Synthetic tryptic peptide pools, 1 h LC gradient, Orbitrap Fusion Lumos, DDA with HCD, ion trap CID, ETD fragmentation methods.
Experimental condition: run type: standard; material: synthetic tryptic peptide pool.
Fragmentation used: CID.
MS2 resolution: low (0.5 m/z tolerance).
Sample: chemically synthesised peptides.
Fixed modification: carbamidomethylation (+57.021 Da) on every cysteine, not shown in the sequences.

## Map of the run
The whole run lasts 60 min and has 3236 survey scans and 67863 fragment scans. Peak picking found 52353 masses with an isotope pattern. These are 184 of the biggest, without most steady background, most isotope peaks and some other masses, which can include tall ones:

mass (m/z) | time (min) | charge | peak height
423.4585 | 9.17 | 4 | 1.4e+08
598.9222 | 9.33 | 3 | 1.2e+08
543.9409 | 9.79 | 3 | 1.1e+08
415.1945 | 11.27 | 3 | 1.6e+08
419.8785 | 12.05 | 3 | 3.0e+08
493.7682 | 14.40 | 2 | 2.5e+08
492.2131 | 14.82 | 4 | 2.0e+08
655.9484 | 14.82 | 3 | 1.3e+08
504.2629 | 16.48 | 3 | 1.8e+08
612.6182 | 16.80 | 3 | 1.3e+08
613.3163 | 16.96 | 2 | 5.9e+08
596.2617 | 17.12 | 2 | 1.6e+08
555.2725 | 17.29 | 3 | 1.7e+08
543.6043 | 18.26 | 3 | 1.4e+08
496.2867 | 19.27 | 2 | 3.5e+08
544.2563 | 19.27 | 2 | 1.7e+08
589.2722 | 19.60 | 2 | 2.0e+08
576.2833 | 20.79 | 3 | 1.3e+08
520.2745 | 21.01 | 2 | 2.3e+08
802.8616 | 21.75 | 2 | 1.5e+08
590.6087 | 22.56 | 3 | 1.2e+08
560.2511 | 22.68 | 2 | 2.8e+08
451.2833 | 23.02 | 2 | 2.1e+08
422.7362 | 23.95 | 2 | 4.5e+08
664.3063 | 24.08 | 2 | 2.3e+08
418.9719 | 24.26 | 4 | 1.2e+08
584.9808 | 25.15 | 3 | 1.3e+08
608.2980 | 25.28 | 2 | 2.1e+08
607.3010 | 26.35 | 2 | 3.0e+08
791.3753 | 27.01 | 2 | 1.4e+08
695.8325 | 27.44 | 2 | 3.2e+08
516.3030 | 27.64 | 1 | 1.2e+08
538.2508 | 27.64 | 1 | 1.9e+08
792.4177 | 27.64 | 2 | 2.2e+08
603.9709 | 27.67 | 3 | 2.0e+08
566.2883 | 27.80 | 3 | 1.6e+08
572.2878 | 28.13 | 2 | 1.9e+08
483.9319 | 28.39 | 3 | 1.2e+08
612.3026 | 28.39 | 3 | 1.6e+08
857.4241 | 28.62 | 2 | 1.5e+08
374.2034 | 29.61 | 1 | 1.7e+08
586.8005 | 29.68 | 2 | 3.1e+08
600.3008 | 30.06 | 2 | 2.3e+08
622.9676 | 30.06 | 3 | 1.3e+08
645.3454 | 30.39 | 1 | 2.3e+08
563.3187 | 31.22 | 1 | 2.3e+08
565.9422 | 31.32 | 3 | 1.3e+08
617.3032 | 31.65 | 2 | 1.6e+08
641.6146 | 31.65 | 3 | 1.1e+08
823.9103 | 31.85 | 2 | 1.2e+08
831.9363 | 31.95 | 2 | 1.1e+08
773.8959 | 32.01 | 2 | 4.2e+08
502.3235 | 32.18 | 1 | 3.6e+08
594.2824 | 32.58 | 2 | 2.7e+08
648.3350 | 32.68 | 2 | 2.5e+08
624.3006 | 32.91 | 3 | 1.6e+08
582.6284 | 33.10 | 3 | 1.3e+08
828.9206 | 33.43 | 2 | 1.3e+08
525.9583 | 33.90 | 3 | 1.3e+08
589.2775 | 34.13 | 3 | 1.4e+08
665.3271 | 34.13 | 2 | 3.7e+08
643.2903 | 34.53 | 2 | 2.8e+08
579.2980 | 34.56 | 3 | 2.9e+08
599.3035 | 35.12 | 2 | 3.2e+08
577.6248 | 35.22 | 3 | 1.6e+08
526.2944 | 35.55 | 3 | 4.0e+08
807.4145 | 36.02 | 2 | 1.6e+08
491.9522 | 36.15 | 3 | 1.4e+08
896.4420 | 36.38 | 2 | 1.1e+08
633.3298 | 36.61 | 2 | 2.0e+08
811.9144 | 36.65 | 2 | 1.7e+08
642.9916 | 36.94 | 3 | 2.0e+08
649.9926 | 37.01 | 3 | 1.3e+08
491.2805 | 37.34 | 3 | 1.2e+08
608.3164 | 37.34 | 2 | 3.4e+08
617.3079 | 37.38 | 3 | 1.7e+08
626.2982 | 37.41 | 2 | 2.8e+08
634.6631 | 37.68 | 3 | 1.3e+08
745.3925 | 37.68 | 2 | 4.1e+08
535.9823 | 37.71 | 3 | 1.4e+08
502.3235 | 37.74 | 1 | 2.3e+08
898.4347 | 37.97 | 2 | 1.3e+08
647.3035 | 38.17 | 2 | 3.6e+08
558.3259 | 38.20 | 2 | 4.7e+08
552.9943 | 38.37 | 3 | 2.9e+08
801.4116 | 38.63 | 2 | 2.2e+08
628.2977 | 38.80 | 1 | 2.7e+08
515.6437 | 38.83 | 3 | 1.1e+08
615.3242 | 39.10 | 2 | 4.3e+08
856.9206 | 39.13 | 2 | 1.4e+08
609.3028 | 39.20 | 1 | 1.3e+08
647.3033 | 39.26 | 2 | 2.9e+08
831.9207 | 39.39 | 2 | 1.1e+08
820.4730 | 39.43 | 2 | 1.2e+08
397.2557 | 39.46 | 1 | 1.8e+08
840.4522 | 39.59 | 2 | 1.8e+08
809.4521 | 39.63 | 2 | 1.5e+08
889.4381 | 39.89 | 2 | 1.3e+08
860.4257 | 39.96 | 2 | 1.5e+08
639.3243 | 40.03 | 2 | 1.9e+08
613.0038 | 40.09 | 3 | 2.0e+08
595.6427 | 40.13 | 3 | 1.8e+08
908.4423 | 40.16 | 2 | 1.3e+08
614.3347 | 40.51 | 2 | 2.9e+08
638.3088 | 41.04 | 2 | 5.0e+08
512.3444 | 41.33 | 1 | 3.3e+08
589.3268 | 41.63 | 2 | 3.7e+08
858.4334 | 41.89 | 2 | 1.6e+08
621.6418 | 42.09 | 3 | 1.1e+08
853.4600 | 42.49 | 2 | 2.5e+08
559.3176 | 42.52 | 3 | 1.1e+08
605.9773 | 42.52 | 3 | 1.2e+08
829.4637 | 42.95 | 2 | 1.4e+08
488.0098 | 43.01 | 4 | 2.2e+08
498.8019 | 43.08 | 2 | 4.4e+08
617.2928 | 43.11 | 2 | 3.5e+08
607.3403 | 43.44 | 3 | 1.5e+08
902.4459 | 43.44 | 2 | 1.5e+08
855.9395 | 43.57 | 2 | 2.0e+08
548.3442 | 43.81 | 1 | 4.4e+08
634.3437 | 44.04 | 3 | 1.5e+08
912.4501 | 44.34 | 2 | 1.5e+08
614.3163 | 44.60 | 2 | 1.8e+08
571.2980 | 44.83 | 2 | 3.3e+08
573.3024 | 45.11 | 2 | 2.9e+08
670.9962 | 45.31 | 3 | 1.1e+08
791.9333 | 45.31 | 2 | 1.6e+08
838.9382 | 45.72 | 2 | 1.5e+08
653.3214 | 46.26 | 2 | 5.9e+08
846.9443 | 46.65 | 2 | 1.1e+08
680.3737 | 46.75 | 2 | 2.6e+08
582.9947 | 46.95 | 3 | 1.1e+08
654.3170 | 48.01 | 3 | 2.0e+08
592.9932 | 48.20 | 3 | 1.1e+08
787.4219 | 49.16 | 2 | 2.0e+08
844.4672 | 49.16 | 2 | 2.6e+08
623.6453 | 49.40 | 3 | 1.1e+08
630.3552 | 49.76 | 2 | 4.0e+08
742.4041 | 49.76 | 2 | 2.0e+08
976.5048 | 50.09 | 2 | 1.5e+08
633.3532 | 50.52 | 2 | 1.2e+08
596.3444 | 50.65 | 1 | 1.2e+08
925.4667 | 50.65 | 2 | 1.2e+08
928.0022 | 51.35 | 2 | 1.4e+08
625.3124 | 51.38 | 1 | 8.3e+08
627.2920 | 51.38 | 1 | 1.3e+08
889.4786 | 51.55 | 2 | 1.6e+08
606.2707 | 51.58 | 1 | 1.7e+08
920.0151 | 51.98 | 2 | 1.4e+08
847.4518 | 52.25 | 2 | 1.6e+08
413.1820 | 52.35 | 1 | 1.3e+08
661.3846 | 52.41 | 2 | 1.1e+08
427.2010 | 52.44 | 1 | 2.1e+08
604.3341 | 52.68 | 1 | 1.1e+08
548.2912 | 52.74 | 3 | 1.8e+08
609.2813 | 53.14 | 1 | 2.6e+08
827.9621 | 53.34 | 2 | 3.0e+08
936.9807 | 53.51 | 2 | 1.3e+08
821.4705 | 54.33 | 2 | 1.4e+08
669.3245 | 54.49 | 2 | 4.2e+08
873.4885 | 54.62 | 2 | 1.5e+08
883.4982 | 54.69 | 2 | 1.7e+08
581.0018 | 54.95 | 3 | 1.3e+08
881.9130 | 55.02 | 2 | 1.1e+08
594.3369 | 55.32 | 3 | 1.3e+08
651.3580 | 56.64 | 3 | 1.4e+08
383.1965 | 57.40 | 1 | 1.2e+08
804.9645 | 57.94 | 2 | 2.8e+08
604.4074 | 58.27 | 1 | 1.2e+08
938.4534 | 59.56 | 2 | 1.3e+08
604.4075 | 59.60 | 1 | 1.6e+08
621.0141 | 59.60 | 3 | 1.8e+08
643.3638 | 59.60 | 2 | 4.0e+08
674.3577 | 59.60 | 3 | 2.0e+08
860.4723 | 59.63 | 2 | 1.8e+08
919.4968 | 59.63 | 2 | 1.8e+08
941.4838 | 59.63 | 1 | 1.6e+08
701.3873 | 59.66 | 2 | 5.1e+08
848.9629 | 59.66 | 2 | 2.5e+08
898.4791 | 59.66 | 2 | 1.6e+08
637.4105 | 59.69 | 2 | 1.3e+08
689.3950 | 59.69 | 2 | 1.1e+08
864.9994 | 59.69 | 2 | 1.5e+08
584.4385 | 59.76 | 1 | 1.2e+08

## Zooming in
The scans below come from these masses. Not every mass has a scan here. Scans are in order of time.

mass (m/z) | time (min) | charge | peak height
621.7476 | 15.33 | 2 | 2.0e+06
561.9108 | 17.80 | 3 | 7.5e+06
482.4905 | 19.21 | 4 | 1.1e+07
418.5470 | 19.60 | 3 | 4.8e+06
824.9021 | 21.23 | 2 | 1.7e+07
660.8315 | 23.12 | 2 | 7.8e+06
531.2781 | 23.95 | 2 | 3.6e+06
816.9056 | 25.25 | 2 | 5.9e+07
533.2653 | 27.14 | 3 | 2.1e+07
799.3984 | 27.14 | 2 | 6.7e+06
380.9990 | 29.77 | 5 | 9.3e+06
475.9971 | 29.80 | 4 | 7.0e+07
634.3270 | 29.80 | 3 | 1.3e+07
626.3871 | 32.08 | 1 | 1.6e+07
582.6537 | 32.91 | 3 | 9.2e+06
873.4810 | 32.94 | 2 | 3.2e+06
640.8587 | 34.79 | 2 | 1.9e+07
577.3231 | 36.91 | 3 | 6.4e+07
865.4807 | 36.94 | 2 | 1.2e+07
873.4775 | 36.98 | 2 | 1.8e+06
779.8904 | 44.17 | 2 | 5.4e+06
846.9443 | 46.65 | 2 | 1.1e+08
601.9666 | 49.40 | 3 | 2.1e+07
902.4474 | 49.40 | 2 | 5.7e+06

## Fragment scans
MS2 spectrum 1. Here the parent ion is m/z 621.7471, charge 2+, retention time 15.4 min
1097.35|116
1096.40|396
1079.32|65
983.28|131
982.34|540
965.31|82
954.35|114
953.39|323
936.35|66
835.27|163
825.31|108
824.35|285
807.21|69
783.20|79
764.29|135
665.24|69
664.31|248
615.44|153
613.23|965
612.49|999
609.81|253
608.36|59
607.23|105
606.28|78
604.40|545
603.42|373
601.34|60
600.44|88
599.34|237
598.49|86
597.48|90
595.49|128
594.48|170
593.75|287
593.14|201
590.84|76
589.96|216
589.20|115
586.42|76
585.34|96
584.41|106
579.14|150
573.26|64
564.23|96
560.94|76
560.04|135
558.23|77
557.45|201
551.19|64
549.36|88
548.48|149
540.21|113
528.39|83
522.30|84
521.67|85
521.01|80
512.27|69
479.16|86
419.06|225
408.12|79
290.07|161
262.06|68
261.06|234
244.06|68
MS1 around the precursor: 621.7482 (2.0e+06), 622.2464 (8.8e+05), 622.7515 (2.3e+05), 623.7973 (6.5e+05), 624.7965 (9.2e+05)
Candidate: CEECGKAFNQ
Estimated confidence: 99%
Assignments: [(244.06, "y2-NH3+"), (261.06, "y2+"), (290.07, "b2+"), (408.12, "y3+"), (419.06, "b3+"), (479.16, "y4+"), (551.19, "a4+"), (579.14, "b4+"), (607.23, "y5+"), (612.49, "parent-H2O++"), (664.31, "y6+"), (665.24, "y6+ isotope"), (764.29, "b6+"), (824.35, "y7+"), (825.31, "y7+ isotope"), (835.27, "b7+"), (936.35, "y8-NH3+"), (953.39, "y8+"), (954.35, "y8+ isotope"), (965.31, "b8-NH3+"), (982.34, "b8+"), (983.28, "b8+ isotope"), (1079.32, "b9-NH3+"), (1096.40, "b9+"), (1097.35, "b9+ isotope")]

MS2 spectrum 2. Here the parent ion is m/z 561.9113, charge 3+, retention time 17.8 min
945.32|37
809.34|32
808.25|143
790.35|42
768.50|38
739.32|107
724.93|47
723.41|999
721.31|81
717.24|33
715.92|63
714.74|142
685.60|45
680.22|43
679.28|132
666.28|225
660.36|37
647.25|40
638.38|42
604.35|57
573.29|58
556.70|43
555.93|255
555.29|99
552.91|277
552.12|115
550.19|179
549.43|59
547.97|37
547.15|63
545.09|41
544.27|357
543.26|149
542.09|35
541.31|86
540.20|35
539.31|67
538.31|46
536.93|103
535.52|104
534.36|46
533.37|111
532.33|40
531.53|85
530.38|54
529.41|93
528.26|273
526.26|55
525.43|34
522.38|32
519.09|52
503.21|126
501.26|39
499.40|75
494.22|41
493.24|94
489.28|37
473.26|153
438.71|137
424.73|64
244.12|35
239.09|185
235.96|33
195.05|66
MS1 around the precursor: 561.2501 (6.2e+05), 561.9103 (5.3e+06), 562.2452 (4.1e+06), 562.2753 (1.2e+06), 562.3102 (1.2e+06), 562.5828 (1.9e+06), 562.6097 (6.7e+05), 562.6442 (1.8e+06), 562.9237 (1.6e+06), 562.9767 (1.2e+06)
Candidate: THNGESLHEWKECG
Estimated confidence: 99%
Assignments: [(239.09, "b2+"), (438.71, "b8++"), (473.26, "y7++"), (493.24, "y4+"), (503.21, "b9++"), (528.26, "y13+++"), (536.93, "b13+++"), (539.31, "b5+"), (555.93, "parent-H2O+++"), (573.29, "y9++"), (660.36, "b11++"), (666.28, "y11++"), (679.28, "y5+"), (680.22, "y5+ isotope"), (721.31, "b7-H2O+"), (723.41, "y12++"), (724.93, "b12++"), (739.32, "b7+"), (790.35, "y6-H2O+"), (808.25, "y6+"), (809.34, "y6+ isotope"), (945.32, "y7+")]

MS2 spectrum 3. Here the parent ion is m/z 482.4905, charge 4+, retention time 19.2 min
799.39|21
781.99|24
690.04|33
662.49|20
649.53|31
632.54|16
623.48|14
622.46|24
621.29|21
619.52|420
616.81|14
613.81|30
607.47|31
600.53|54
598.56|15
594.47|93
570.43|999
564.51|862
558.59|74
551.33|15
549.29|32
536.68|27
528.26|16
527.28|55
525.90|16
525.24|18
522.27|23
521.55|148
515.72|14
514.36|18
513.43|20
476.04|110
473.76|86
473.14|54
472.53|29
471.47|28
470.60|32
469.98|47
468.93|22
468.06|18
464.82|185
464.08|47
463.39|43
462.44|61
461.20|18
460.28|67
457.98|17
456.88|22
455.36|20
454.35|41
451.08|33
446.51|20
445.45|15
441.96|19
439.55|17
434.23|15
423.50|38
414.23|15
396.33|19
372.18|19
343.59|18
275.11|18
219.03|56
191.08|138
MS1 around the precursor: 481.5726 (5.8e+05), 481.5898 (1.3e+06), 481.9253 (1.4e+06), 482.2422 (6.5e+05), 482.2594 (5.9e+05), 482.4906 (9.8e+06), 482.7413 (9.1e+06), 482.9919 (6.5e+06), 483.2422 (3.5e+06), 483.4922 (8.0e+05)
Candidate: AFEQQHHHLLHCLEK
Estimated confidence: 99%
Assignments: [(191.08, "a2+"), (219.03, "b2+"), (456.88, "y7++"), (476.04, "b4+"), (521.55, "y12-H2O+++ or y12-NH3+++"), (549.29, "y4+"), (564.51, "b9++"), (570.43, "y13+++"), (619.52, "y14+++"), (621.29, "b10++"), (799.39, "y6+")]

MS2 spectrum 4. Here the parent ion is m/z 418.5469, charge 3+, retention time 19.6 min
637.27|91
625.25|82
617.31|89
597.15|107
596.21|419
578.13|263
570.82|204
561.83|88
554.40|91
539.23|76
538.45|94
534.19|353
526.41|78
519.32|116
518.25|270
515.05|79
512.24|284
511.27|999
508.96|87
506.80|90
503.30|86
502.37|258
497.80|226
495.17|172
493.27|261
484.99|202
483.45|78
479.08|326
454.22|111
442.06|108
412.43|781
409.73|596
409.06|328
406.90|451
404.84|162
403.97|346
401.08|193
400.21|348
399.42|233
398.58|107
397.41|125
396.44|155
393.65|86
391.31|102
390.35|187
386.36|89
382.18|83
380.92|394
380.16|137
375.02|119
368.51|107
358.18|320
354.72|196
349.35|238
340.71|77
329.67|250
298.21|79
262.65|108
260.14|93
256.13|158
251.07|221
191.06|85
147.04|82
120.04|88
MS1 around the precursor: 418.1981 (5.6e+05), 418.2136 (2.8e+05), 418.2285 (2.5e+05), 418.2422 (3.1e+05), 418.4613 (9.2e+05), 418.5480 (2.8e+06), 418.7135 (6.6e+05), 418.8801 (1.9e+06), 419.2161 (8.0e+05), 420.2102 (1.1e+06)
Candidate: LHEDTFGGHLK
Estimated confidence: 99%
Assignments: [(120.04, "imm. F"), (147.04, "y1+"), (251.07, "b2+"), (256.13, "y5++"), (260.14, "y2+"), (329.67, "y6++"), (380.16, "b3+ or y7++"), (412.43, "parent-H2O+++"), (454.22, "y4+"), (495.17, "b4+"), (497.80, "b9++"), (502.37, "y9++"), (511.27, "y5+"), (512.24, "y5+ isotope"), (554.40, "b10++"), (570.82, "y10++"), (596.21, "b5+"), (597.15, "b5+ isotope")]

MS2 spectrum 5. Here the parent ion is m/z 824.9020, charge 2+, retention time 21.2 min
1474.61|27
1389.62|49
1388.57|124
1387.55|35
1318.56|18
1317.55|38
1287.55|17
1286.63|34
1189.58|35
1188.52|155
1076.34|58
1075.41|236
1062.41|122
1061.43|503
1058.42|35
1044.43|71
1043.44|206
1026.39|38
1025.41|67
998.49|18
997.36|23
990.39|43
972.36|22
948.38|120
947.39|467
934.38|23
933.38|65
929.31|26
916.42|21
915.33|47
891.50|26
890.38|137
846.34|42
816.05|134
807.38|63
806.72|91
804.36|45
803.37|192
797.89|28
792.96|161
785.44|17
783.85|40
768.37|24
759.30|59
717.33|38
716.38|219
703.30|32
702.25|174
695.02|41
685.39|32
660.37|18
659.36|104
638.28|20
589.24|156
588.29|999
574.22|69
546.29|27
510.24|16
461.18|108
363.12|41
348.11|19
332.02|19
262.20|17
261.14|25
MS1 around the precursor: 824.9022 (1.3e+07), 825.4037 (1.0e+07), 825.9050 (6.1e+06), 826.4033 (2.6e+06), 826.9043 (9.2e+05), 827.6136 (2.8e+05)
Candidate: IM(ox)AELQGSSGAPQTSR
Estimated confidence: 99%
Assignments: [(261.14, "b2+"), (332.02, "b3+"), (363.12, "y3+"), (461.18, "b4+"), (546.29, "a5+"), (574.22, "b5+"), (588.29, "y5+"), (589.24, "y5+ isotope"), (659.36, "y6+"), (660.37, "y6+ isotope"), (685.39, "b6-NH3+"), (695.02, "y14++"), (702.25, "b6+"), (703.30, "b6+ isotope"), (716.38, "y7+"), (717.33, "y7+ isotope"), (759.30, "b7+"), (768.37, "y15++"), (803.37, "y8+"), (804.36, "y8+ isotope"), (816.05, "parent-H2O++"), (846.34, "b8+"), (890.38, "y9+"), (891.50, "y9+ isotope"), (915.33, "b9-H2O+"), (929.31, "y10-H2O+"), (933.38, "b9+"), (934.38, "b9+ isotope"), (947.39, "y10+"), (948.38, "y10+ isotope"), (972.36, "b10-H2O+"), (990.39, "b10+"), (1043.44, "b11-H2O+"), (1058.42, "y11-NH3+"), (1061.43, "b11+"), (1062.41, "b11+ isotope"), (1075.41, "y11+"), (1076.34, "y11+ isotope"), (1188.52, "y12+"), (1189.58, "y12+ isotope"), (1286.63, "b13+"), (1287.55, "b13+ isotope"), (1317.55, "y13+"), (1318.56, "y13+ isotope"), (1387.55, "b14+"), (1388.57, "y14+"), (1389.62, "y14+ isotope"), (1474.61, "b15+")]

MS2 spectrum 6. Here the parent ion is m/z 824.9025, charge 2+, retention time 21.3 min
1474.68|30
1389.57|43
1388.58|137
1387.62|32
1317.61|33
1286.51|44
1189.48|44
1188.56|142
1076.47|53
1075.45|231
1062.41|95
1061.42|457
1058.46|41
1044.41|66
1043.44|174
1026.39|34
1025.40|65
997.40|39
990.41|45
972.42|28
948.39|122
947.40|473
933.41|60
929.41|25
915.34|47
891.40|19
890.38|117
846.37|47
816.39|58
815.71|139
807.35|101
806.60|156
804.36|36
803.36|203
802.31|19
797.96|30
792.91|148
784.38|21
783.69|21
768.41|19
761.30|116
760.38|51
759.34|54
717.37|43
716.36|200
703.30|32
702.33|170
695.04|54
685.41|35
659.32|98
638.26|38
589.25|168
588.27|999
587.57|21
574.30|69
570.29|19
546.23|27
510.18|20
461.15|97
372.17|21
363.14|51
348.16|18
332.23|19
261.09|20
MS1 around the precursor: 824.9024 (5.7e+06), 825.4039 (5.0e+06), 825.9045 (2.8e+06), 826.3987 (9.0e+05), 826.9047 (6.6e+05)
Same precursor as scan 5 and at about the same time. Shared peaks include that scan's y8+, y9+, y10+, y11+, y12+, y13+, y14+ and y14++.
Candidate: IM(ox)AELQGSSGAPQTSR
Estimated confidence: 99%
Assignments: [(261.09, "b2+"), (363.14, "y3+"), (461.15, "b4+"), (546.23, "a5+"), (570.29, "y5-H2O+"), (574.30, "b5+"), (588.27, "y5+"), (589.25, "y5+ isotope"), (659.32, "y6+"), (685.41, "b6-NH3+"), (695.04, "y14++"), (702.33, "b6+"), (703.30, "b6+ isotope"), (716.36, "y7+"), (717.37, "y7+ isotope"), (759.34, "b7+"), (803.36, "y8+"), (804.36, "y8+ isotope"), (815.71, "parent-H2O++"), (846.37, "b8+"), (890.38, "y9+"), (891.40, "y9+ isotope"), (915.34, "b9-H2O+"), (929.41, "y10-H2O+"), (933.41, "b9+"), (947.40, "y10+"), (948.39, "y10+ isotope"), (972.42, "b10-H2O+"), (990.41, "b10+"), (1043.44, "b11-H2O+"), (1058.46, "y11-NH3+"), (1061.42, "b11+"), (1062.41, "b11+ isotope"), (1075.45, "y11+"), (1076.47, "y11+ isotope"), (1188.56, "y12+"), (1189.48, "y12+ isotope"), (1286.51, "b13+"), (1317.61, "y13+"), (1387.62, "b14+"), (1388.58, "y14+"), (1389.57, "y14+ isotope"), (1474.68, "b15+")]

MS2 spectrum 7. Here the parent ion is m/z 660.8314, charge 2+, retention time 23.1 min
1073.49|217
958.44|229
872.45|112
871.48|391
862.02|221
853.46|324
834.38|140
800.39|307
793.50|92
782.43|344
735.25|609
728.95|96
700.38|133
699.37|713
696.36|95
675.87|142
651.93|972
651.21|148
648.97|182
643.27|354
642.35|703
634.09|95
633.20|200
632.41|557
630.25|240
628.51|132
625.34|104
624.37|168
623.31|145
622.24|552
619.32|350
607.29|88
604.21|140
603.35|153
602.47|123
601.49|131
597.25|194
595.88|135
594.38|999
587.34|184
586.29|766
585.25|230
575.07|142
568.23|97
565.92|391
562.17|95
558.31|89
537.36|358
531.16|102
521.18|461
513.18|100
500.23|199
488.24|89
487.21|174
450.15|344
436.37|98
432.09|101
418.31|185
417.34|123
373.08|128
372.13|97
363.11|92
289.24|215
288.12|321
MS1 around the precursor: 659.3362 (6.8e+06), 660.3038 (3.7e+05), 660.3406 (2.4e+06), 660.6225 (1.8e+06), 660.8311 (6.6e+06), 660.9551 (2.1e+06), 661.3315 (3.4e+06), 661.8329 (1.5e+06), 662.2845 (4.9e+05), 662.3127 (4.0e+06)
Candidate: VHHLVLTASDGGD
Estimated confidence: 99%
Assignments: [(363.11, "y4+"), (432.09, "y5-H2O+"), (450.15, "y5+"), (487.21, "b4+"), (521.18, "y6+"), (537.36, "b10++"), (558.31, "a5+"), (565.92, "b11++"), (568.23, "b5-H2O+"), (586.29, "b5+"), (587.34, "b5+ isotope"), (594.38, "b12++"), (622.24, "y7+"), (623.31, "y7+ isotope"), (651.93, "parent-H2O++"), (699.37, "b6+"), (700.38, "b6+ isotope"), (735.25, "y8+"), (782.43, "b7-H2O+"), (800.39, "b7+"), (834.38, "y9+"), (853.46, "b8-H2O+"), (871.48, "b8+"), (872.45, "b8+ isotope"), (958.44, "b9+"), (1073.49, "b10+")]

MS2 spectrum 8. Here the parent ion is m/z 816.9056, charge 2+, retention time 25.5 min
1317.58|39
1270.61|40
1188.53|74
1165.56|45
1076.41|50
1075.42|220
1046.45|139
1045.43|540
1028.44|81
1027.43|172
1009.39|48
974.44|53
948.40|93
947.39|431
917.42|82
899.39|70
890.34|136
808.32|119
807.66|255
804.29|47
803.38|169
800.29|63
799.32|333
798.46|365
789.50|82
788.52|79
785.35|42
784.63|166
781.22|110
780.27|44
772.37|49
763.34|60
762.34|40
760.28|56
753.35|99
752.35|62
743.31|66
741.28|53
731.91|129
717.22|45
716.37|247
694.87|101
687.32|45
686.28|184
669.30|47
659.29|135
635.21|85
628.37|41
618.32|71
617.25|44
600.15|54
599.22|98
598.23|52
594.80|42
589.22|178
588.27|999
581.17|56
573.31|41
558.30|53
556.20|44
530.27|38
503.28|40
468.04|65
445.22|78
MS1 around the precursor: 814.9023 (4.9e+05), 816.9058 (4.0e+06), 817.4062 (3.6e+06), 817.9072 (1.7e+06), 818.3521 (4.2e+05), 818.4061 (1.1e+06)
Compared with scan 5, the neutral mass is about 15.99 Da lighter. The peaks in common include scan 5's y7+, y8+, y9+, y10+, y11+, y12+, y13+ and y14++. Shifted by that mass: scan 5's b4+ to 445.22, b5+ to 558.30, b6+ to 686.28, b7+ to 743.31, b9+ to 917.42.
Candidate: IMAELQGSSGAPQTSR
Estimated confidence: 99%
Assignments: [(445.22, "b4+"), (530.27, "a5+"), (558.30, "b5+"), (588.27, "y5+"), (589.22, "y5+ isotope"), (594.80, "y12++"), (659.29, "y6+"), (669.30, "b6-NH3+"), (686.28, "b6+"), (687.32, "b6+ isotope"), (694.87, "y14++"), (716.37, "y7+"), (717.22, "y7+ isotope"), (743.31, "b7+"), (760.28, "y15++"), (785.35, "y8-H2O+"), (803.38, "y8+"), (804.29, "y8+ isotope"), (807.66, "parent-H2O++"), (890.34, "y9+"), (899.39, "b9-H2O+"), (917.42, "b9+"), (947.39, "y10+"), (948.40, "y10+ isotope"), (974.44, "b10+"), (1027.43, "b11-H2O+"), (1045.43, "b11+"), (1046.45, "b11+ isotope"), (1075.42, "y11+"), (1076.41, "y11+ isotope"), (1188.53, "y12+"), (1270.61, "b13+"), (1317.58, "y13+")]

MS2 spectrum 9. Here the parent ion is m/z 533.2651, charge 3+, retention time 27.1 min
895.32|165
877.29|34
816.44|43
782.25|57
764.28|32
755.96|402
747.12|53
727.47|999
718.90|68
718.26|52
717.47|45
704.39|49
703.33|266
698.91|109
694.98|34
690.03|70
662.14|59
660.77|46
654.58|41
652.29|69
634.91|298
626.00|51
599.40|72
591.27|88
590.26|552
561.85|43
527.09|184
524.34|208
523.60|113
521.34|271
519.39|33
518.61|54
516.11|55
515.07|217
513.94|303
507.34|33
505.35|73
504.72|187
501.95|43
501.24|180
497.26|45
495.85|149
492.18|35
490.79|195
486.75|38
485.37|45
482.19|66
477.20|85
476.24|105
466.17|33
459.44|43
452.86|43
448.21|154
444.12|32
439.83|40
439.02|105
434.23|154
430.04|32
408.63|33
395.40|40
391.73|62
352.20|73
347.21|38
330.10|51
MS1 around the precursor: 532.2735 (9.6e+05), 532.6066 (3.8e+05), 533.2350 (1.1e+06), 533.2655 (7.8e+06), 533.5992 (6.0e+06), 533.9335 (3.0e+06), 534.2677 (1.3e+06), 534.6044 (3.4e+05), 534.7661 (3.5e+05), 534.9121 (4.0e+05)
Candidate: SGGQAHEDLLNESIK
Estimated confidence: 99%
Assignments: [(330.10, "b4+"), (347.21, "y3+"), (448.21, "b9++"), (476.24, "y4+"), (495.85, "b10-H2O++"), (504.72, "b10++"), (590.26, "y5+"), (591.27, "y5+ isotope"), (634.91, "y11++"), (698.91, "y12++"), (703.33, "y6+"), (704.39, "y6+ isotope"), (727.47, "y13++"), (755.96, "y14++"), (782.25, "b8+"), (816.44, "y7+"), (895.32, "b9+")]

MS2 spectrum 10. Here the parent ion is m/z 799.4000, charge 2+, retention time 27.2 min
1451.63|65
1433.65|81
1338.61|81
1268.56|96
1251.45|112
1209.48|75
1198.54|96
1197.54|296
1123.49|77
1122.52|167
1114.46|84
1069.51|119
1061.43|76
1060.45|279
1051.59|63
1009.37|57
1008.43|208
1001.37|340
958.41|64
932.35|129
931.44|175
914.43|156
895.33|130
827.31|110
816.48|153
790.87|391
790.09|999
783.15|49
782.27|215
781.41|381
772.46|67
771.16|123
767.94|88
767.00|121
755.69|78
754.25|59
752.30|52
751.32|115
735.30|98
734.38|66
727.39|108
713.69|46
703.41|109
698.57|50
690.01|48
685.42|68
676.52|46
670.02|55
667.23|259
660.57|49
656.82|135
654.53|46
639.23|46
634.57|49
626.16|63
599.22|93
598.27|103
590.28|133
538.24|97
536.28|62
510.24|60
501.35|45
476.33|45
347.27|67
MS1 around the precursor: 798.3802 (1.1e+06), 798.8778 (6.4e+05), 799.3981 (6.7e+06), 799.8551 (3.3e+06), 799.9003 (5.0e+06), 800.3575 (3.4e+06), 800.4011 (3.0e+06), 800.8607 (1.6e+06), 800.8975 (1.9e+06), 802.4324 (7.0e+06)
The same neutral mass as scan 9, at another charge and at about the same time. Recurring here: scan 9's b8+, b9+, y3+, y4+, y5+, y6+, y7+ and y13++.
Candidate: SGGQAHEDLLNESIK
Estimated confidence: 90%
Assignments: [(347.27, "y3+"), (476.33, "y4+"), (510.24, "a6+"), (538.24, "b6+"), (590.28, "y5+"), (639.23, "a7+"), (667.23, "b7+"), (685.42, "y6-H2O+"), (703.41, "y6+"), (727.39, "y13++"), (754.25, "a8+"), (782.27, "b8+"), (783.15, "b8+ isotope"), (790.09, "parent-H2O++"), (816.48, "y7+"), (895.33, "b9+"), (914.43, "y8-NH3+"), (931.44, "y8+"), (932.35, "y8+ isotope"), (1008.43, "b10+"), (1009.37, "b10+ isotope"), (1060.45, "y9+"), (1061.43, "y9+ isotope"), (1122.52, "b11+"), (1123.49, "b11+ isotope"), (1197.54, "y10+"), (1198.54, "y10+ isotope"), (1251.45, "b12+"), (1268.56, "y11+"), (1338.61, "b13+"), (1433.65, "b14-H2O+"), (1451.63, "b14+")]

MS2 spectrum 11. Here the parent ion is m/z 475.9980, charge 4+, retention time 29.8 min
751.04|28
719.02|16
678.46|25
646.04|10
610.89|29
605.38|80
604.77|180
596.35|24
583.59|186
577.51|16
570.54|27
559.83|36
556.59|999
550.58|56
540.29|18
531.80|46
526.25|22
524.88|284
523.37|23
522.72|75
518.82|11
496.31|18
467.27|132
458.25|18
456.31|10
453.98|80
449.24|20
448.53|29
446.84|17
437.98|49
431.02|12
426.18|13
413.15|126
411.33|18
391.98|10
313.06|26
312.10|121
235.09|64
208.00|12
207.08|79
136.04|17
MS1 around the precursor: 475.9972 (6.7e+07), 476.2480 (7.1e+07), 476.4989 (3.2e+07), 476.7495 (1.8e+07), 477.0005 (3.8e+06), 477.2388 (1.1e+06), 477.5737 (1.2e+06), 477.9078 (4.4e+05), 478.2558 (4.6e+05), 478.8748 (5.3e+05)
Candidate: AYTFKVEASNLHLDHR
Estimated confidence: 99%
Assignments: [(207.08, "a2+"), (235.09, "b2+"), (312.10, "y2+"), (524.88, "b14-H2O+++ or b14-NH3+++"), (531.80, "y9++"), (556.59, "b10++ or y14+++"), (596.35, "y10++"), (604.77, "y15-H2O+++ or b11-NH3++")]

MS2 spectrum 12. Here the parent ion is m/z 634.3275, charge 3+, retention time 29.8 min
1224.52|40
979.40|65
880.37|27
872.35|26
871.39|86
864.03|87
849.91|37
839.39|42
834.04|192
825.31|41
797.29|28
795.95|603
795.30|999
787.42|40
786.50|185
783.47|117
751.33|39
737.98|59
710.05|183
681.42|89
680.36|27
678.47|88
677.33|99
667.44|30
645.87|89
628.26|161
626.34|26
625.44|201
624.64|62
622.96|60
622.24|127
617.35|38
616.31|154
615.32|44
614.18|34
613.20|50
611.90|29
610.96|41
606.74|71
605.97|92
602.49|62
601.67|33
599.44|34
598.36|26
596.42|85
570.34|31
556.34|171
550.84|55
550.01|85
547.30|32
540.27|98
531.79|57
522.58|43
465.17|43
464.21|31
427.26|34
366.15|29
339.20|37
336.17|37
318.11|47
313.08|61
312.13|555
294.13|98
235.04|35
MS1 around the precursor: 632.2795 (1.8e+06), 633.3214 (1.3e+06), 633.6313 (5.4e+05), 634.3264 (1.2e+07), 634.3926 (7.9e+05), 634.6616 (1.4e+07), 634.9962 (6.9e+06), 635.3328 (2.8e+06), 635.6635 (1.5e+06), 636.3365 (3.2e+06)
The same neutral mass as scan 11, in a different charge state and at about the same time. Shared peaks include that scan's b2+, y2+, y9++ and y10++.
Candidate: AYTFKVEASNLHLDHR
Estimated confidence: 99%
Assignments: [(235.04, "b2+"), (294.13, "y2-H2O+"), (312.13, "y2+"), (318.11, "b3-H2O+"), (336.17, "b3+"), (339.20, "y5++"), (427.26, "y3+"), (465.17, "b4-H2O+"), (531.79, "y9++"), (540.27, "y4+"), (556.34, "b10++ or y14+++"), (596.42, "y10++"), (628.26, "parent-H2O+++"), (645.87, "y11++"), (677.33, "y5+"), (681.42, "b12++"), (710.05, "y12++"), (737.98, "b13++"), (783.47, "y13++"), (786.50, "b14-H2O++"), (795.30, "b14++"), (834.04, "y14++"), (839.39, "b7+"), (864.03, "b15++"), (1224.52, "b11+")]

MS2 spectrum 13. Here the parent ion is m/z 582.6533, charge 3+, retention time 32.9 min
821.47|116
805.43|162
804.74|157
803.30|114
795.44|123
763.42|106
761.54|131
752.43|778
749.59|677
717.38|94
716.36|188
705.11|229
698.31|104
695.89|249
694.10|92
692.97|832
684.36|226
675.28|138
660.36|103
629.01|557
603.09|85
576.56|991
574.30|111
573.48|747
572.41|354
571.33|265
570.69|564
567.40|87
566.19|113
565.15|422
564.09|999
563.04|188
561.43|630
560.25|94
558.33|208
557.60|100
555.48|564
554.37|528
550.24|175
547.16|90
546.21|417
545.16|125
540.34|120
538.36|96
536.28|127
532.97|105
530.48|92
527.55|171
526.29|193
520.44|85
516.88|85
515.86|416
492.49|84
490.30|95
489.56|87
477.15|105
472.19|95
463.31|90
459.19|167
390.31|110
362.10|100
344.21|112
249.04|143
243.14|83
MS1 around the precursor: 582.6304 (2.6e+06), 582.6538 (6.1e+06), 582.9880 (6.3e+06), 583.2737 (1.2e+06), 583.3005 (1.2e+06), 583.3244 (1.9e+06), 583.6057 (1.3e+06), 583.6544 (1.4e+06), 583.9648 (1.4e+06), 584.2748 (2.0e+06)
Candidate: M(ox)TLQLIKVQEGVGEGK
Estimated confidence: 99%
Assignments: [(249.04, "b2+"), (344.21, "b3-H2O+ or y10+++"), (362.10, "b3+"), (390.31, "y4+"), (490.30, "b4+"), (515.86, "y10++"), (536.28, "b9++"), (546.21, "y6+"), (547.16, "y6+ isotope"), (572.41, "y11++"), (629.01, "y12++"), (675.28, "y7+"), (692.97, "y13++"), (716.36, "b6+"), (717.38, "b6+ isotope"), (749.59, "y14++"), (803.30, "y8+")]

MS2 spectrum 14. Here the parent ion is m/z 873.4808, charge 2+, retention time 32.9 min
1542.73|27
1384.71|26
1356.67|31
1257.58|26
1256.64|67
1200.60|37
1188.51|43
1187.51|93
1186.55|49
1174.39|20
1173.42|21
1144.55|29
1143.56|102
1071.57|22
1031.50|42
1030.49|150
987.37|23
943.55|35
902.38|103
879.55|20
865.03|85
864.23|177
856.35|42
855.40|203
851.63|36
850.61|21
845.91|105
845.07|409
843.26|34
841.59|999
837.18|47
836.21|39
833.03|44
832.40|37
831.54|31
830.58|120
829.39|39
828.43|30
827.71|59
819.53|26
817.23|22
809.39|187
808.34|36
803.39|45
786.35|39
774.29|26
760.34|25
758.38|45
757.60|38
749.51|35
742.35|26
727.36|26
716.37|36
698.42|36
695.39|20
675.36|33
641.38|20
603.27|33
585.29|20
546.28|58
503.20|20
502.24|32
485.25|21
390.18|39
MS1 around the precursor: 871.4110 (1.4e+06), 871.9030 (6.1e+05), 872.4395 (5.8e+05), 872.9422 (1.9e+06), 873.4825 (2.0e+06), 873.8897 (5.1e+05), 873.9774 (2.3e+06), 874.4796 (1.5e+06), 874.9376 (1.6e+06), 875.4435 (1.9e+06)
The same neutral mass as scan 13, in a different charge state and at about the same time. Shared peaks include that scan's b6+, y4+, y6+, y7+, y8+ and y14++.
Candidate: M(ox)TLQLIKVQEGVGEGK
Estimated confidence: 99%
Assignments: [(390.18, "y4+"), (546.28, "y6+"), (585.29, "b5-H2O+"), (603.27, "b5+"), (675.36, "y7+"), (698.42, "b6-H2O+"), (716.37, "b6+"), (749.51, "y14++"), (786.35, "y8-NH3+"), (803.39, "y8+"), (864.23, "parent-H2O++"), (902.38, "y9+"), (943.55, "b8+"), (1030.49, "y10+"), (1031.50, "y10+ isotope"), (1071.57, "b9+"), (1143.56, "y11+"), (1144.55, "y11+ isotope"), (1200.60, "b10+"), (1256.64, "y12+"), (1257.58, "b11+"), (1356.67, "b12+"), (1384.71, "y13+"), (1542.73, "b14+")]

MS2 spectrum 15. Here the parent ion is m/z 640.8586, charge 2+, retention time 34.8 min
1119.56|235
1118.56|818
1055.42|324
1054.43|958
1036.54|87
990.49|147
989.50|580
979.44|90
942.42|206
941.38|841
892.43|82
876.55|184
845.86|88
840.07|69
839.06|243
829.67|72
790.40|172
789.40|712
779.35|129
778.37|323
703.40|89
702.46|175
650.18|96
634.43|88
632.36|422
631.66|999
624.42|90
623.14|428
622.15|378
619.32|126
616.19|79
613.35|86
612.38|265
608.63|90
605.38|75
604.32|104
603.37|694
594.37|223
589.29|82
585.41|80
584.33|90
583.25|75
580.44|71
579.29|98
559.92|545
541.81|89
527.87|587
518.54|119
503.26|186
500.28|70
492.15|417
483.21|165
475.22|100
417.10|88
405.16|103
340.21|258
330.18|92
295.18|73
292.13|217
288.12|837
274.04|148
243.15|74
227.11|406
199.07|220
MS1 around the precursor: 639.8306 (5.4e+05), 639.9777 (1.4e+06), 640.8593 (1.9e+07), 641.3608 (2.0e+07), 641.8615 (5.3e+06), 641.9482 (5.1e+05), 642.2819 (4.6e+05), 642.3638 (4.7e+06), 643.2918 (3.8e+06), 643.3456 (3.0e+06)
Candidate: LLIYKASSLESG
Estimated confidence: 99%
Assignments: [(199.07, "a2+"), (227.11, "b2+"), (274.04, "y3-H2O+"), (292.13, "y3+"), (340.21, "b3+"), (405.16, "y4+"), (475.22, "a4+"), (492.15, "y5+"), (503.26, "b4+"), (527.87, "y10++"), (559.92, "b10++"), (579.29, "y6+"), (584.33, "y11++"), (603.37, "a5+ or b11++"), (631.66, "parent-H2O++"), (650.18, "y7+"), (702.46, "b6+"), (703.40, "b6+ isotope"), (778.37, "y8+"), (779.35, "y8+ isotope"), (789.40, "b7+"), (790.40, "b7+ isotope"), (876.55, "b8+"), (941.38, "y9+"), (942.42, "y9+ isotope"), (989.50, "b9+"), (990.49, "b9+ isotope"), (1054.43, "y10+"), (1055.42, "y10+ isotope"), (1118.56, "b10+"), (1119.56, "b10+ isotope")]

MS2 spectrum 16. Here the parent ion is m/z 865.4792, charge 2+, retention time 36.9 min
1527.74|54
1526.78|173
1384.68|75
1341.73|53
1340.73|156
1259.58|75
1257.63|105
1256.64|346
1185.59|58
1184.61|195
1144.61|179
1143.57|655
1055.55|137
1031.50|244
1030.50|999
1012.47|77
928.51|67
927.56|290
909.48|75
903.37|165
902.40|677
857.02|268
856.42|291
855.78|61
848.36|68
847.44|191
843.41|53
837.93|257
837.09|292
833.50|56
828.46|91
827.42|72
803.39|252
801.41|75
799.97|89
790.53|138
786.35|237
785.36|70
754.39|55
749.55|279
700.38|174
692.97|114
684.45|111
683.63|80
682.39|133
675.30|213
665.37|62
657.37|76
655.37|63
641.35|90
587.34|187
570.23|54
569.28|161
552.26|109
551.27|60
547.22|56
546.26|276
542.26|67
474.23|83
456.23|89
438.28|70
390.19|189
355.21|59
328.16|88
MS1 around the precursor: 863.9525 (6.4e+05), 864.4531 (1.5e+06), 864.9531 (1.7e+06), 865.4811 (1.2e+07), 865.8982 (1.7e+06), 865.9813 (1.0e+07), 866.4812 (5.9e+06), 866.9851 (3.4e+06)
Relative to scan 13, this peptide measures about 15.99 Da lighter. The peaks in common include scan 13's y4+, y6+, y7+, y8+, y13++ and y14++. Shifted by that mass: that scan's b4+ to 474.23, b6+ to 700.38.
Candidate: MTLQLIKVQEGVGEGK
Estimated confidence: 99%
Assignments: [(328.16, "b3-H2O+"), (390.19, "y4+"), (456.23, "b4-H2O+"), (474.23, "b4+"), (546.26, "y6+"), (547.22, "y6+ isotope"), (569.28, "b5-H2O+"), (587.34, "b5+"), (657.37, "y7-H2O+"), (675.30, "y7+"), (682.39, "b6-H2O+"), (692.97, "y13++"), (700.38, "b6+"), (749.55, "y14++"), (785.36, "y8-H2O+"), (786.35, "y8-NH3+"), (799.97, "y15++"), (803.39, "y8+"), (828.46, "b7+"), (856.42, "parent-H2O++"), (902.40, "y9+"), (903.37, "y9+ isotope"), (909.48, "b8-H2O+"), (927.56, "b8+"), (928.51, "b8+ isotope"), (1012.47, "y10-H2O+"), (1030.50, "y10+"), (1031.50, "y10+ isotope"), (1055.55, "b9+"), (1143.57, "y11+"), (1144.61, "y11+ isotope"), (1184.61, "b10+"), (1185.59, "b10+ isotope"), (1256.64, "y12+"), (1257.63, "y12+ isotope"), (1340.73, "b12+"), (1341.73, "b12+ isotope"), (1384.68, "y13+"), (1526.78, "b14+"), (1527.74, "b14+ isotope")]

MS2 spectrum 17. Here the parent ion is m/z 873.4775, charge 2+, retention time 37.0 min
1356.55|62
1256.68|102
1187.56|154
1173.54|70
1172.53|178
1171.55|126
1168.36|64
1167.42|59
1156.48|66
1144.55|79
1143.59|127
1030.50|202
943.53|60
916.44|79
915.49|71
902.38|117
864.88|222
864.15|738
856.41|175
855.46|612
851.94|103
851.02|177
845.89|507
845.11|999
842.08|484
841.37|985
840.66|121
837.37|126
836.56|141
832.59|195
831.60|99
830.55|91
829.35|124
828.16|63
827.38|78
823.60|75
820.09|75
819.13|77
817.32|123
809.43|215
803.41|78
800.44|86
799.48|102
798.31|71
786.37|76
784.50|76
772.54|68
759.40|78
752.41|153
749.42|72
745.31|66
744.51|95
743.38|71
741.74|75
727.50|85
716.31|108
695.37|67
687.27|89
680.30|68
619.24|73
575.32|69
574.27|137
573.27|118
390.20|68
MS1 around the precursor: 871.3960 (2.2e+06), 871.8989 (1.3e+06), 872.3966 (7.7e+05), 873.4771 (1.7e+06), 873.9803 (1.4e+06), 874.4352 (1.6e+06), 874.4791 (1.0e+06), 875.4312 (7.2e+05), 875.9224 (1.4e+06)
The same neutral mass as scan 13, in a different charge state, but 4 min later. Recurring here: scan 13's b6+, y4+, y8+ and y14++.
Candidate: M(ox)TLQLIKVQEGVGEGK
Estimated confidence: 99%
Assignments: [(390.20, "y4+"), (716.31, "b6+"), (749.42, "y14++"), (786.37, "y8-NH3+"), (803.41, "y8+"), (827.38, "b7-NH3+"), (864.15, "parent-H2O++"), (902.38, "y9+"), (915.49, "a8+"), (943.53, "b8+"), (1030.50, "y10+"), (1143.59, "y11+"), (1144.55, "y11+ isotope"), (1256.68, "y12+"), (1356.55, "b12+")]

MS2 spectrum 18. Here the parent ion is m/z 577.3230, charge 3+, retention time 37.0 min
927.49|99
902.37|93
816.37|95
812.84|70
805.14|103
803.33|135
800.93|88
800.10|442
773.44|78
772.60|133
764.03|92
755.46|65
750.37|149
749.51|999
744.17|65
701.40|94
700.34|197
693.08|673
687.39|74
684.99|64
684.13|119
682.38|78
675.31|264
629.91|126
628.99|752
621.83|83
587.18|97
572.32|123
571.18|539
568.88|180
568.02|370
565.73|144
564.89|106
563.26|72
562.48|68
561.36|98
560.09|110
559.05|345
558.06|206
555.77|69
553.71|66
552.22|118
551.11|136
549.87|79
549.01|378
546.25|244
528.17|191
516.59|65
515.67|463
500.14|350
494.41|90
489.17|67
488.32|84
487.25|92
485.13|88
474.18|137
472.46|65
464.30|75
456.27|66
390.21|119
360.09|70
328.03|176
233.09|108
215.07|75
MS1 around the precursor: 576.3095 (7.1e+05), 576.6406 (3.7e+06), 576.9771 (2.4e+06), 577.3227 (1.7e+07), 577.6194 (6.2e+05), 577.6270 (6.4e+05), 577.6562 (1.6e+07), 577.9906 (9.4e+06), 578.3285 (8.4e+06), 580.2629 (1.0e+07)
The same neutral mass as scan 16, in a different charge state and at about the same time. The peaks in common include scan 16's y4+, y6+, y7+, y8+, y9+, y13++, y14++ and y15++.
Candidate: MTLQLIKVQEGVGEGK
Estimated confidence: 99%
Assignments: [(215.07, "b2-H2O+"), (233.09, "b2+"), (328.03, "b3-H2O+"), (390.21, "y4+"), (464.30, "b8++"), (474.18, "b4+"), (500.14, "y14+++"), (515.67, "y10++"), (546.25, "y6+"), (563.26, "y11-H2O++"), (571.18, "parent-H2O+++"), (587.18, "b5+"), (621.83, "b11++"), (628.99, "y12++"), (675.31, "y7+"), (682.38, "b6-H2O+"), (693.08, "y13++"), (700.34, "b6+"), (701.40, "b6+ isotope"), (749.51, "y14++"), (764.03, "b14++"), (800.10, "y15++"), (803.33, "y8+"), (902.37, "y9+"), (927.49, "b8+")]

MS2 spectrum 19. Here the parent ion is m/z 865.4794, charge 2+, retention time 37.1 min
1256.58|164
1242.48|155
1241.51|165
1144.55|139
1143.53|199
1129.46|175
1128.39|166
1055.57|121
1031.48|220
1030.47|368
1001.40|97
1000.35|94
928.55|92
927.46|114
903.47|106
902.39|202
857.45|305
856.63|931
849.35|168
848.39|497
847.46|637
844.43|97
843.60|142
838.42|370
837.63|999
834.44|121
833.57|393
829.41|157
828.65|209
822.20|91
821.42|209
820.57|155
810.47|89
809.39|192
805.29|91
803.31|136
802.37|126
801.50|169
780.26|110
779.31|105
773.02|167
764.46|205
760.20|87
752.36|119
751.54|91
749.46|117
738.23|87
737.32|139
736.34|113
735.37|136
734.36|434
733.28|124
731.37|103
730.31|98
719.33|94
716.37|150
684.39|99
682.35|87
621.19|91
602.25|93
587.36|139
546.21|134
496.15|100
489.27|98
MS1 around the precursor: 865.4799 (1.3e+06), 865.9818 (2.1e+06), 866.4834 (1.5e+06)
The same precursor as scan 16 and at about the same time. The peaks in common include scan 16's b9+, y6+, y8+, y9+, y10+, y11+, y12+ and y14++.
Candidate: MTLQLIKVQEGVGEGK
Estimated confidence: 99%
Assignments: [(489.27, "y5+"), (546.21, "y6+"), (587.36, "b5+"), (682.35, "b6-H2O+"), (749.46, "y14++"), (803.31, "y8+"), (856.63, "parent-H2O++"), (902.39, "y9+"), (903.47, "y9+ isotope"), (927.46, "b8+"), (1030.47, "y10+"), (1031.48, "y10+ isotope"), (1055.57, "b9+"), (1143.53, "y11+"), (1144.55, "y11+ isotope"), (1241.51, "b11+"), (1242.48, "b11+ isotope"), (1256.58, "y12+")]

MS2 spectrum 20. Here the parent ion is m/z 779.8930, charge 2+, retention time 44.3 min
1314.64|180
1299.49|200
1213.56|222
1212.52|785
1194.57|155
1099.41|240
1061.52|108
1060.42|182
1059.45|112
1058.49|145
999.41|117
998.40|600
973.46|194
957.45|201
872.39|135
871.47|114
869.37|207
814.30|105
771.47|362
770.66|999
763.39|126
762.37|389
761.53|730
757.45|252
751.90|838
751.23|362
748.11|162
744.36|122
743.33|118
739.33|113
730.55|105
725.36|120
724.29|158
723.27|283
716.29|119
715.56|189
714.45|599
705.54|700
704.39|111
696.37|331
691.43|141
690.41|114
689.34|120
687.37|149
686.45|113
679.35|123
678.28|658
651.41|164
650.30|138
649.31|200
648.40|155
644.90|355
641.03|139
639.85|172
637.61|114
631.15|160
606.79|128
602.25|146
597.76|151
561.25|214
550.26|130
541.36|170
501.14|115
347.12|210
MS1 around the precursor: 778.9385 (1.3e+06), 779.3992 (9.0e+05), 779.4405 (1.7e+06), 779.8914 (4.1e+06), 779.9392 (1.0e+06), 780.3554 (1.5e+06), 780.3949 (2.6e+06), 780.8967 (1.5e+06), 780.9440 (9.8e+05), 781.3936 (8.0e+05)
Candidate: YHEATGPLETISQL
Estimated confidence: 99%
Assignments: [(347.12, "y3+"), (501.14, "b4+"), (561.25, "y5+"), (602.25, "b5+"), (631.15, "a6+"), (714.45, "b13++"), (770.66, "parent-H2O++"), (869.37, "b8+"), (957.45, "y9+"), (998.40, "b9+"), (999.41, "b9+ isotope"), (1058.49, "y10+"), (1059.45, "y10+ isotope"), (1099.41, "b10+"), (1194.57, "b11-H2O+"), (1212.52, "b11+"), (1213.56, "b11+ isotope"), (1299.49, "b12+")]

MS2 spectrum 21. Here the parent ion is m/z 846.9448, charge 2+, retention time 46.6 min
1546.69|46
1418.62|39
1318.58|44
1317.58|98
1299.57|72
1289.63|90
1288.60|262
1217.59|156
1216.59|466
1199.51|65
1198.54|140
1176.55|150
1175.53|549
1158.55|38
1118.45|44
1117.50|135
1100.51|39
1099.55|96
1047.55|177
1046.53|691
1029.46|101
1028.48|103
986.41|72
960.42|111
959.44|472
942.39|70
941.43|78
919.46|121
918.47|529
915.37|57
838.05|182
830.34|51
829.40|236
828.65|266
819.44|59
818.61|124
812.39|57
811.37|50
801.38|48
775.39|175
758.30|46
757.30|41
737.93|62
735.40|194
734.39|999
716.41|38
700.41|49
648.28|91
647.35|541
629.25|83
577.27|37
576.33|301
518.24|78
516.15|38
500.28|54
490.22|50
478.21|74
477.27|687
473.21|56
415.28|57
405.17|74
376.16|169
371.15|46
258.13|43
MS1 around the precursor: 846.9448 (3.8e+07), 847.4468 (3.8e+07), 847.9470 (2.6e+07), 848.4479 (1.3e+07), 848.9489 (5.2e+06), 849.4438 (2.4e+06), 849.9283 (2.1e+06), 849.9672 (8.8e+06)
Candidate: FAGELEQALSAVTTQK
Estimated confidence: 99%
Assignments: [(376.16, "y3+"), (405.17, "b4+"), (477.27, "y4+"), (478.21, "y4+ isotope"), (490.22, "a5+"), (500.28, "b5-H2O+"), (518.24, "b5+"), (576.33, "y5+"), (577.27, "y5+ isotope"), (629.25, "b6-H2O+"), (647.35, "y6+"), (648.28, "y6+ isotope"), (700.41, "y13-H2O++"), (716.41, "y7-H2O+"), (734.39, "y7+"), (735.40, "y7+ isotope"), (737.93, "y14++"), (757.30, "b7-H2O+"), (758.30, "b7-NH3+"), (775.39, "b7+"), (838.05, "parent-H2O++"), (918.47, "y9+"), (919.46, "y9+ isotope"), (941.43, "b9-H2O+"), (959.44, "b9+"), (960.42, "b9+ isotope"), (1028.48, "b10-H2O+"), (1046.53, "y10+"), (1047.55, "y10+ isotope"), (1099.55, "b11-H2O+"), (1117.50, "b11+"), (1118.45, "b11+ isotope"), (1158.55, "y11-NH3+"), (1175.53, "y11+"), (1176.55, "y11+ isotope"), (1198.54, "b12-H2O+"), (1216.59, "b12+"), (1217.59, "b12+ isotope"), (1288.60, "y12+"), (1289.63, "y12+ isotope"), (1299.57, "b13-H2O+"), (1317.58, "b13+"), (1318.58, "b13+ isotope"), (1418.62, "b14+"), (1546.69, "b15+")]

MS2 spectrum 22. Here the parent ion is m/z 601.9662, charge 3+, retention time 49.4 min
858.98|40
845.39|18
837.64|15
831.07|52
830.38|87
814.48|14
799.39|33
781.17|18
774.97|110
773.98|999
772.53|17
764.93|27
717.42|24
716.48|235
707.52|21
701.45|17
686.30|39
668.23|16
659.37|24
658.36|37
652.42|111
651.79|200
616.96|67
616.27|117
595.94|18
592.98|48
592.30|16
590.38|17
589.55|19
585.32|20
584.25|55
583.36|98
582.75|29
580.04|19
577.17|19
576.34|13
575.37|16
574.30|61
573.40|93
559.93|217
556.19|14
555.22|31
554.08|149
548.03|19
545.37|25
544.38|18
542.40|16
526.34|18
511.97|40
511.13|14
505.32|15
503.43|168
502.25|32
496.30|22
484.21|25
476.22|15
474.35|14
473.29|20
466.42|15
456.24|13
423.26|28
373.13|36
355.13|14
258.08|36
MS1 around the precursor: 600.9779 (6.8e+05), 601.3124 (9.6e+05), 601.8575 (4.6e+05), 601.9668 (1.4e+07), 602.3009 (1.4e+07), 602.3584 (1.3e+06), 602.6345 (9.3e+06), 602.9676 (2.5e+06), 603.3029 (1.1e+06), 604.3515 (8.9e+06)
Candidate: SGIDEALLCWYHIAR
Estimated confidence: 99%
Assignments: [(258.08, "b3+"), (373.13, "b4+"), (423.26, "y6++"), (484.21, "b5-H2O+"), (496.30, "y4+"), (502.25, "b5+"), (503.43, "y7++"), (554.08, "y13+++"), (559.93, "y8++"), (573.40, "b10++"), (616.27, "y9++"), (651.79, "y10++"), (686.30, "b7+"), (716.48, "y11++"), (773.98, "y12++"), (799.39, "b8+"), (830.38, "y13++"), (858.98, "y14++")]

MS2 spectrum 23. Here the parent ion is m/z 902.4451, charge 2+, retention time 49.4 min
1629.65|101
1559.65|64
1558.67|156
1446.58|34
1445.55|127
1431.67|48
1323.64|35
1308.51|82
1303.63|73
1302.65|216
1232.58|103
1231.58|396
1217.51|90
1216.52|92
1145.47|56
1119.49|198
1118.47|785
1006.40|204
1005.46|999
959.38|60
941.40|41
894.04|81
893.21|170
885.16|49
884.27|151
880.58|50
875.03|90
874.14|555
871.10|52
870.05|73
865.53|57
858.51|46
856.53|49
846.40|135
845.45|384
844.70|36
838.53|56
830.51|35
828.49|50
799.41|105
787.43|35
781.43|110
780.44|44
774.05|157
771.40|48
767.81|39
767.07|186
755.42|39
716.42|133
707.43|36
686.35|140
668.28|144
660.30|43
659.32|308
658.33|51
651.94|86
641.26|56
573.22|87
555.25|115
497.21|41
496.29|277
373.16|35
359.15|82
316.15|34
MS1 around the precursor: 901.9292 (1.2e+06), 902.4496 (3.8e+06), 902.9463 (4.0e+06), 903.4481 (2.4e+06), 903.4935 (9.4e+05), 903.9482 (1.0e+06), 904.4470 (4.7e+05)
Same neutral mass as scan 22, at another charge and at about the same time. Recurring here: that scan's b4+, b7+, b8+, y4+, y10++, y11++, y12++ and y13++.
Candidate: SGIDEALLCWYHIAR
Estimated confidence: 99%
Assignments: [(359.15, "y3+"), (373.16, "b4+"), (496.29, "y4+"), (497.21, "y4+ isotope"), (555.25, "b6-H2O+"), (573.22, "b6+"), (641.26, "y5-H2O+"), (651.94, "y10++"), (658.33, "a7+"), (659.32, "y5+"), (660.30, "y5+ isotope"), (668.28, "b7-H2O+"), (686.35, "b7+"), (707.43, "y11-H2O++"), (716.42, "y11++"), (771.40, "a8+"), (774.05, "y12++"), (781.43, "b8-H2O+"), (799.41, "b8+"), (828.49, "y6-NH3+"), (830.51, "y13++"), (845.45, "y6+"), (846.40, "y6+ isotope"), (893.21, "parent-H2O++"), (941.40, "b9-H2O+"), (959.38, "b9+"), (1005.46, "y7+"), (1006.40, "y7+ isotope"), (1118.47, "y8+"), (1119.49, "y8+ isotope"), (1145.47, "b10+"), (1231.58, "y9+"), (1232.58, "y9+ isotope"), (1302.65, "y10+"), (1303.63, "y10+ isotope"), (1308.51, "b11+"), (1431.67, "y11+"), (1445.55, "b12+"), (1446.58, "b12+ isotope"), (1558.67, "b13+"), (1559.65, "b13+ isotope"), (1629.65, "b14+")]

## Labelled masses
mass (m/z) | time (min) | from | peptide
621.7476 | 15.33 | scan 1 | CEECGKAFNQ
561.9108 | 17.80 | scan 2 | THNGESLHEWKECG
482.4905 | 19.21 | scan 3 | AFEQQHHHLLHCLEK
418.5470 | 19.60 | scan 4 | LHEDTFGGHLK
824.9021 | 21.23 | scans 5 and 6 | IM(ox)AELQGSSGAPQTSR
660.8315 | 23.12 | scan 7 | VHHLVLTASDGGD
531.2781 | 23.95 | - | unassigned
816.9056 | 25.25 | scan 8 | IMAELQGSSGAPQTSR
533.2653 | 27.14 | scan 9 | SGGQAHEDLLNESIK
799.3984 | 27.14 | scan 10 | SGGQAHEDLLNESIK
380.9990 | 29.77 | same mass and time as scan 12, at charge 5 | AYTFKVEASNLHLDHR
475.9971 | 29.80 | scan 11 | AYTFKVEASNLHLDHR
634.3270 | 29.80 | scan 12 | AYTFKVEASNLHLDHR
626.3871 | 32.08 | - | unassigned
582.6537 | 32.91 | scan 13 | M(ox)TLQLIKVQEGVGEGK
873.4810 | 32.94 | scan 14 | M(ox)TLQLIKVQEGVGEGK
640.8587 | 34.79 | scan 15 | LLIYKASSLESG
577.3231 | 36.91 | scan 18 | MTLQLIKVQEGVGEGK
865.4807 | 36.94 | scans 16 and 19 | MTLQLIKVQEGVGEGK
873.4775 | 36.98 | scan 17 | M(ox)TLQLIKVQEGVGEGK
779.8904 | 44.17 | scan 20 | YHEATGPLETISQL
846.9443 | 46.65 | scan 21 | FAGELEQALSAVTTQK
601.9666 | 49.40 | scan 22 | SGIDEALLCWYHIAR
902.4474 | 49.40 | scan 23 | SGIDEALLCWYHIAR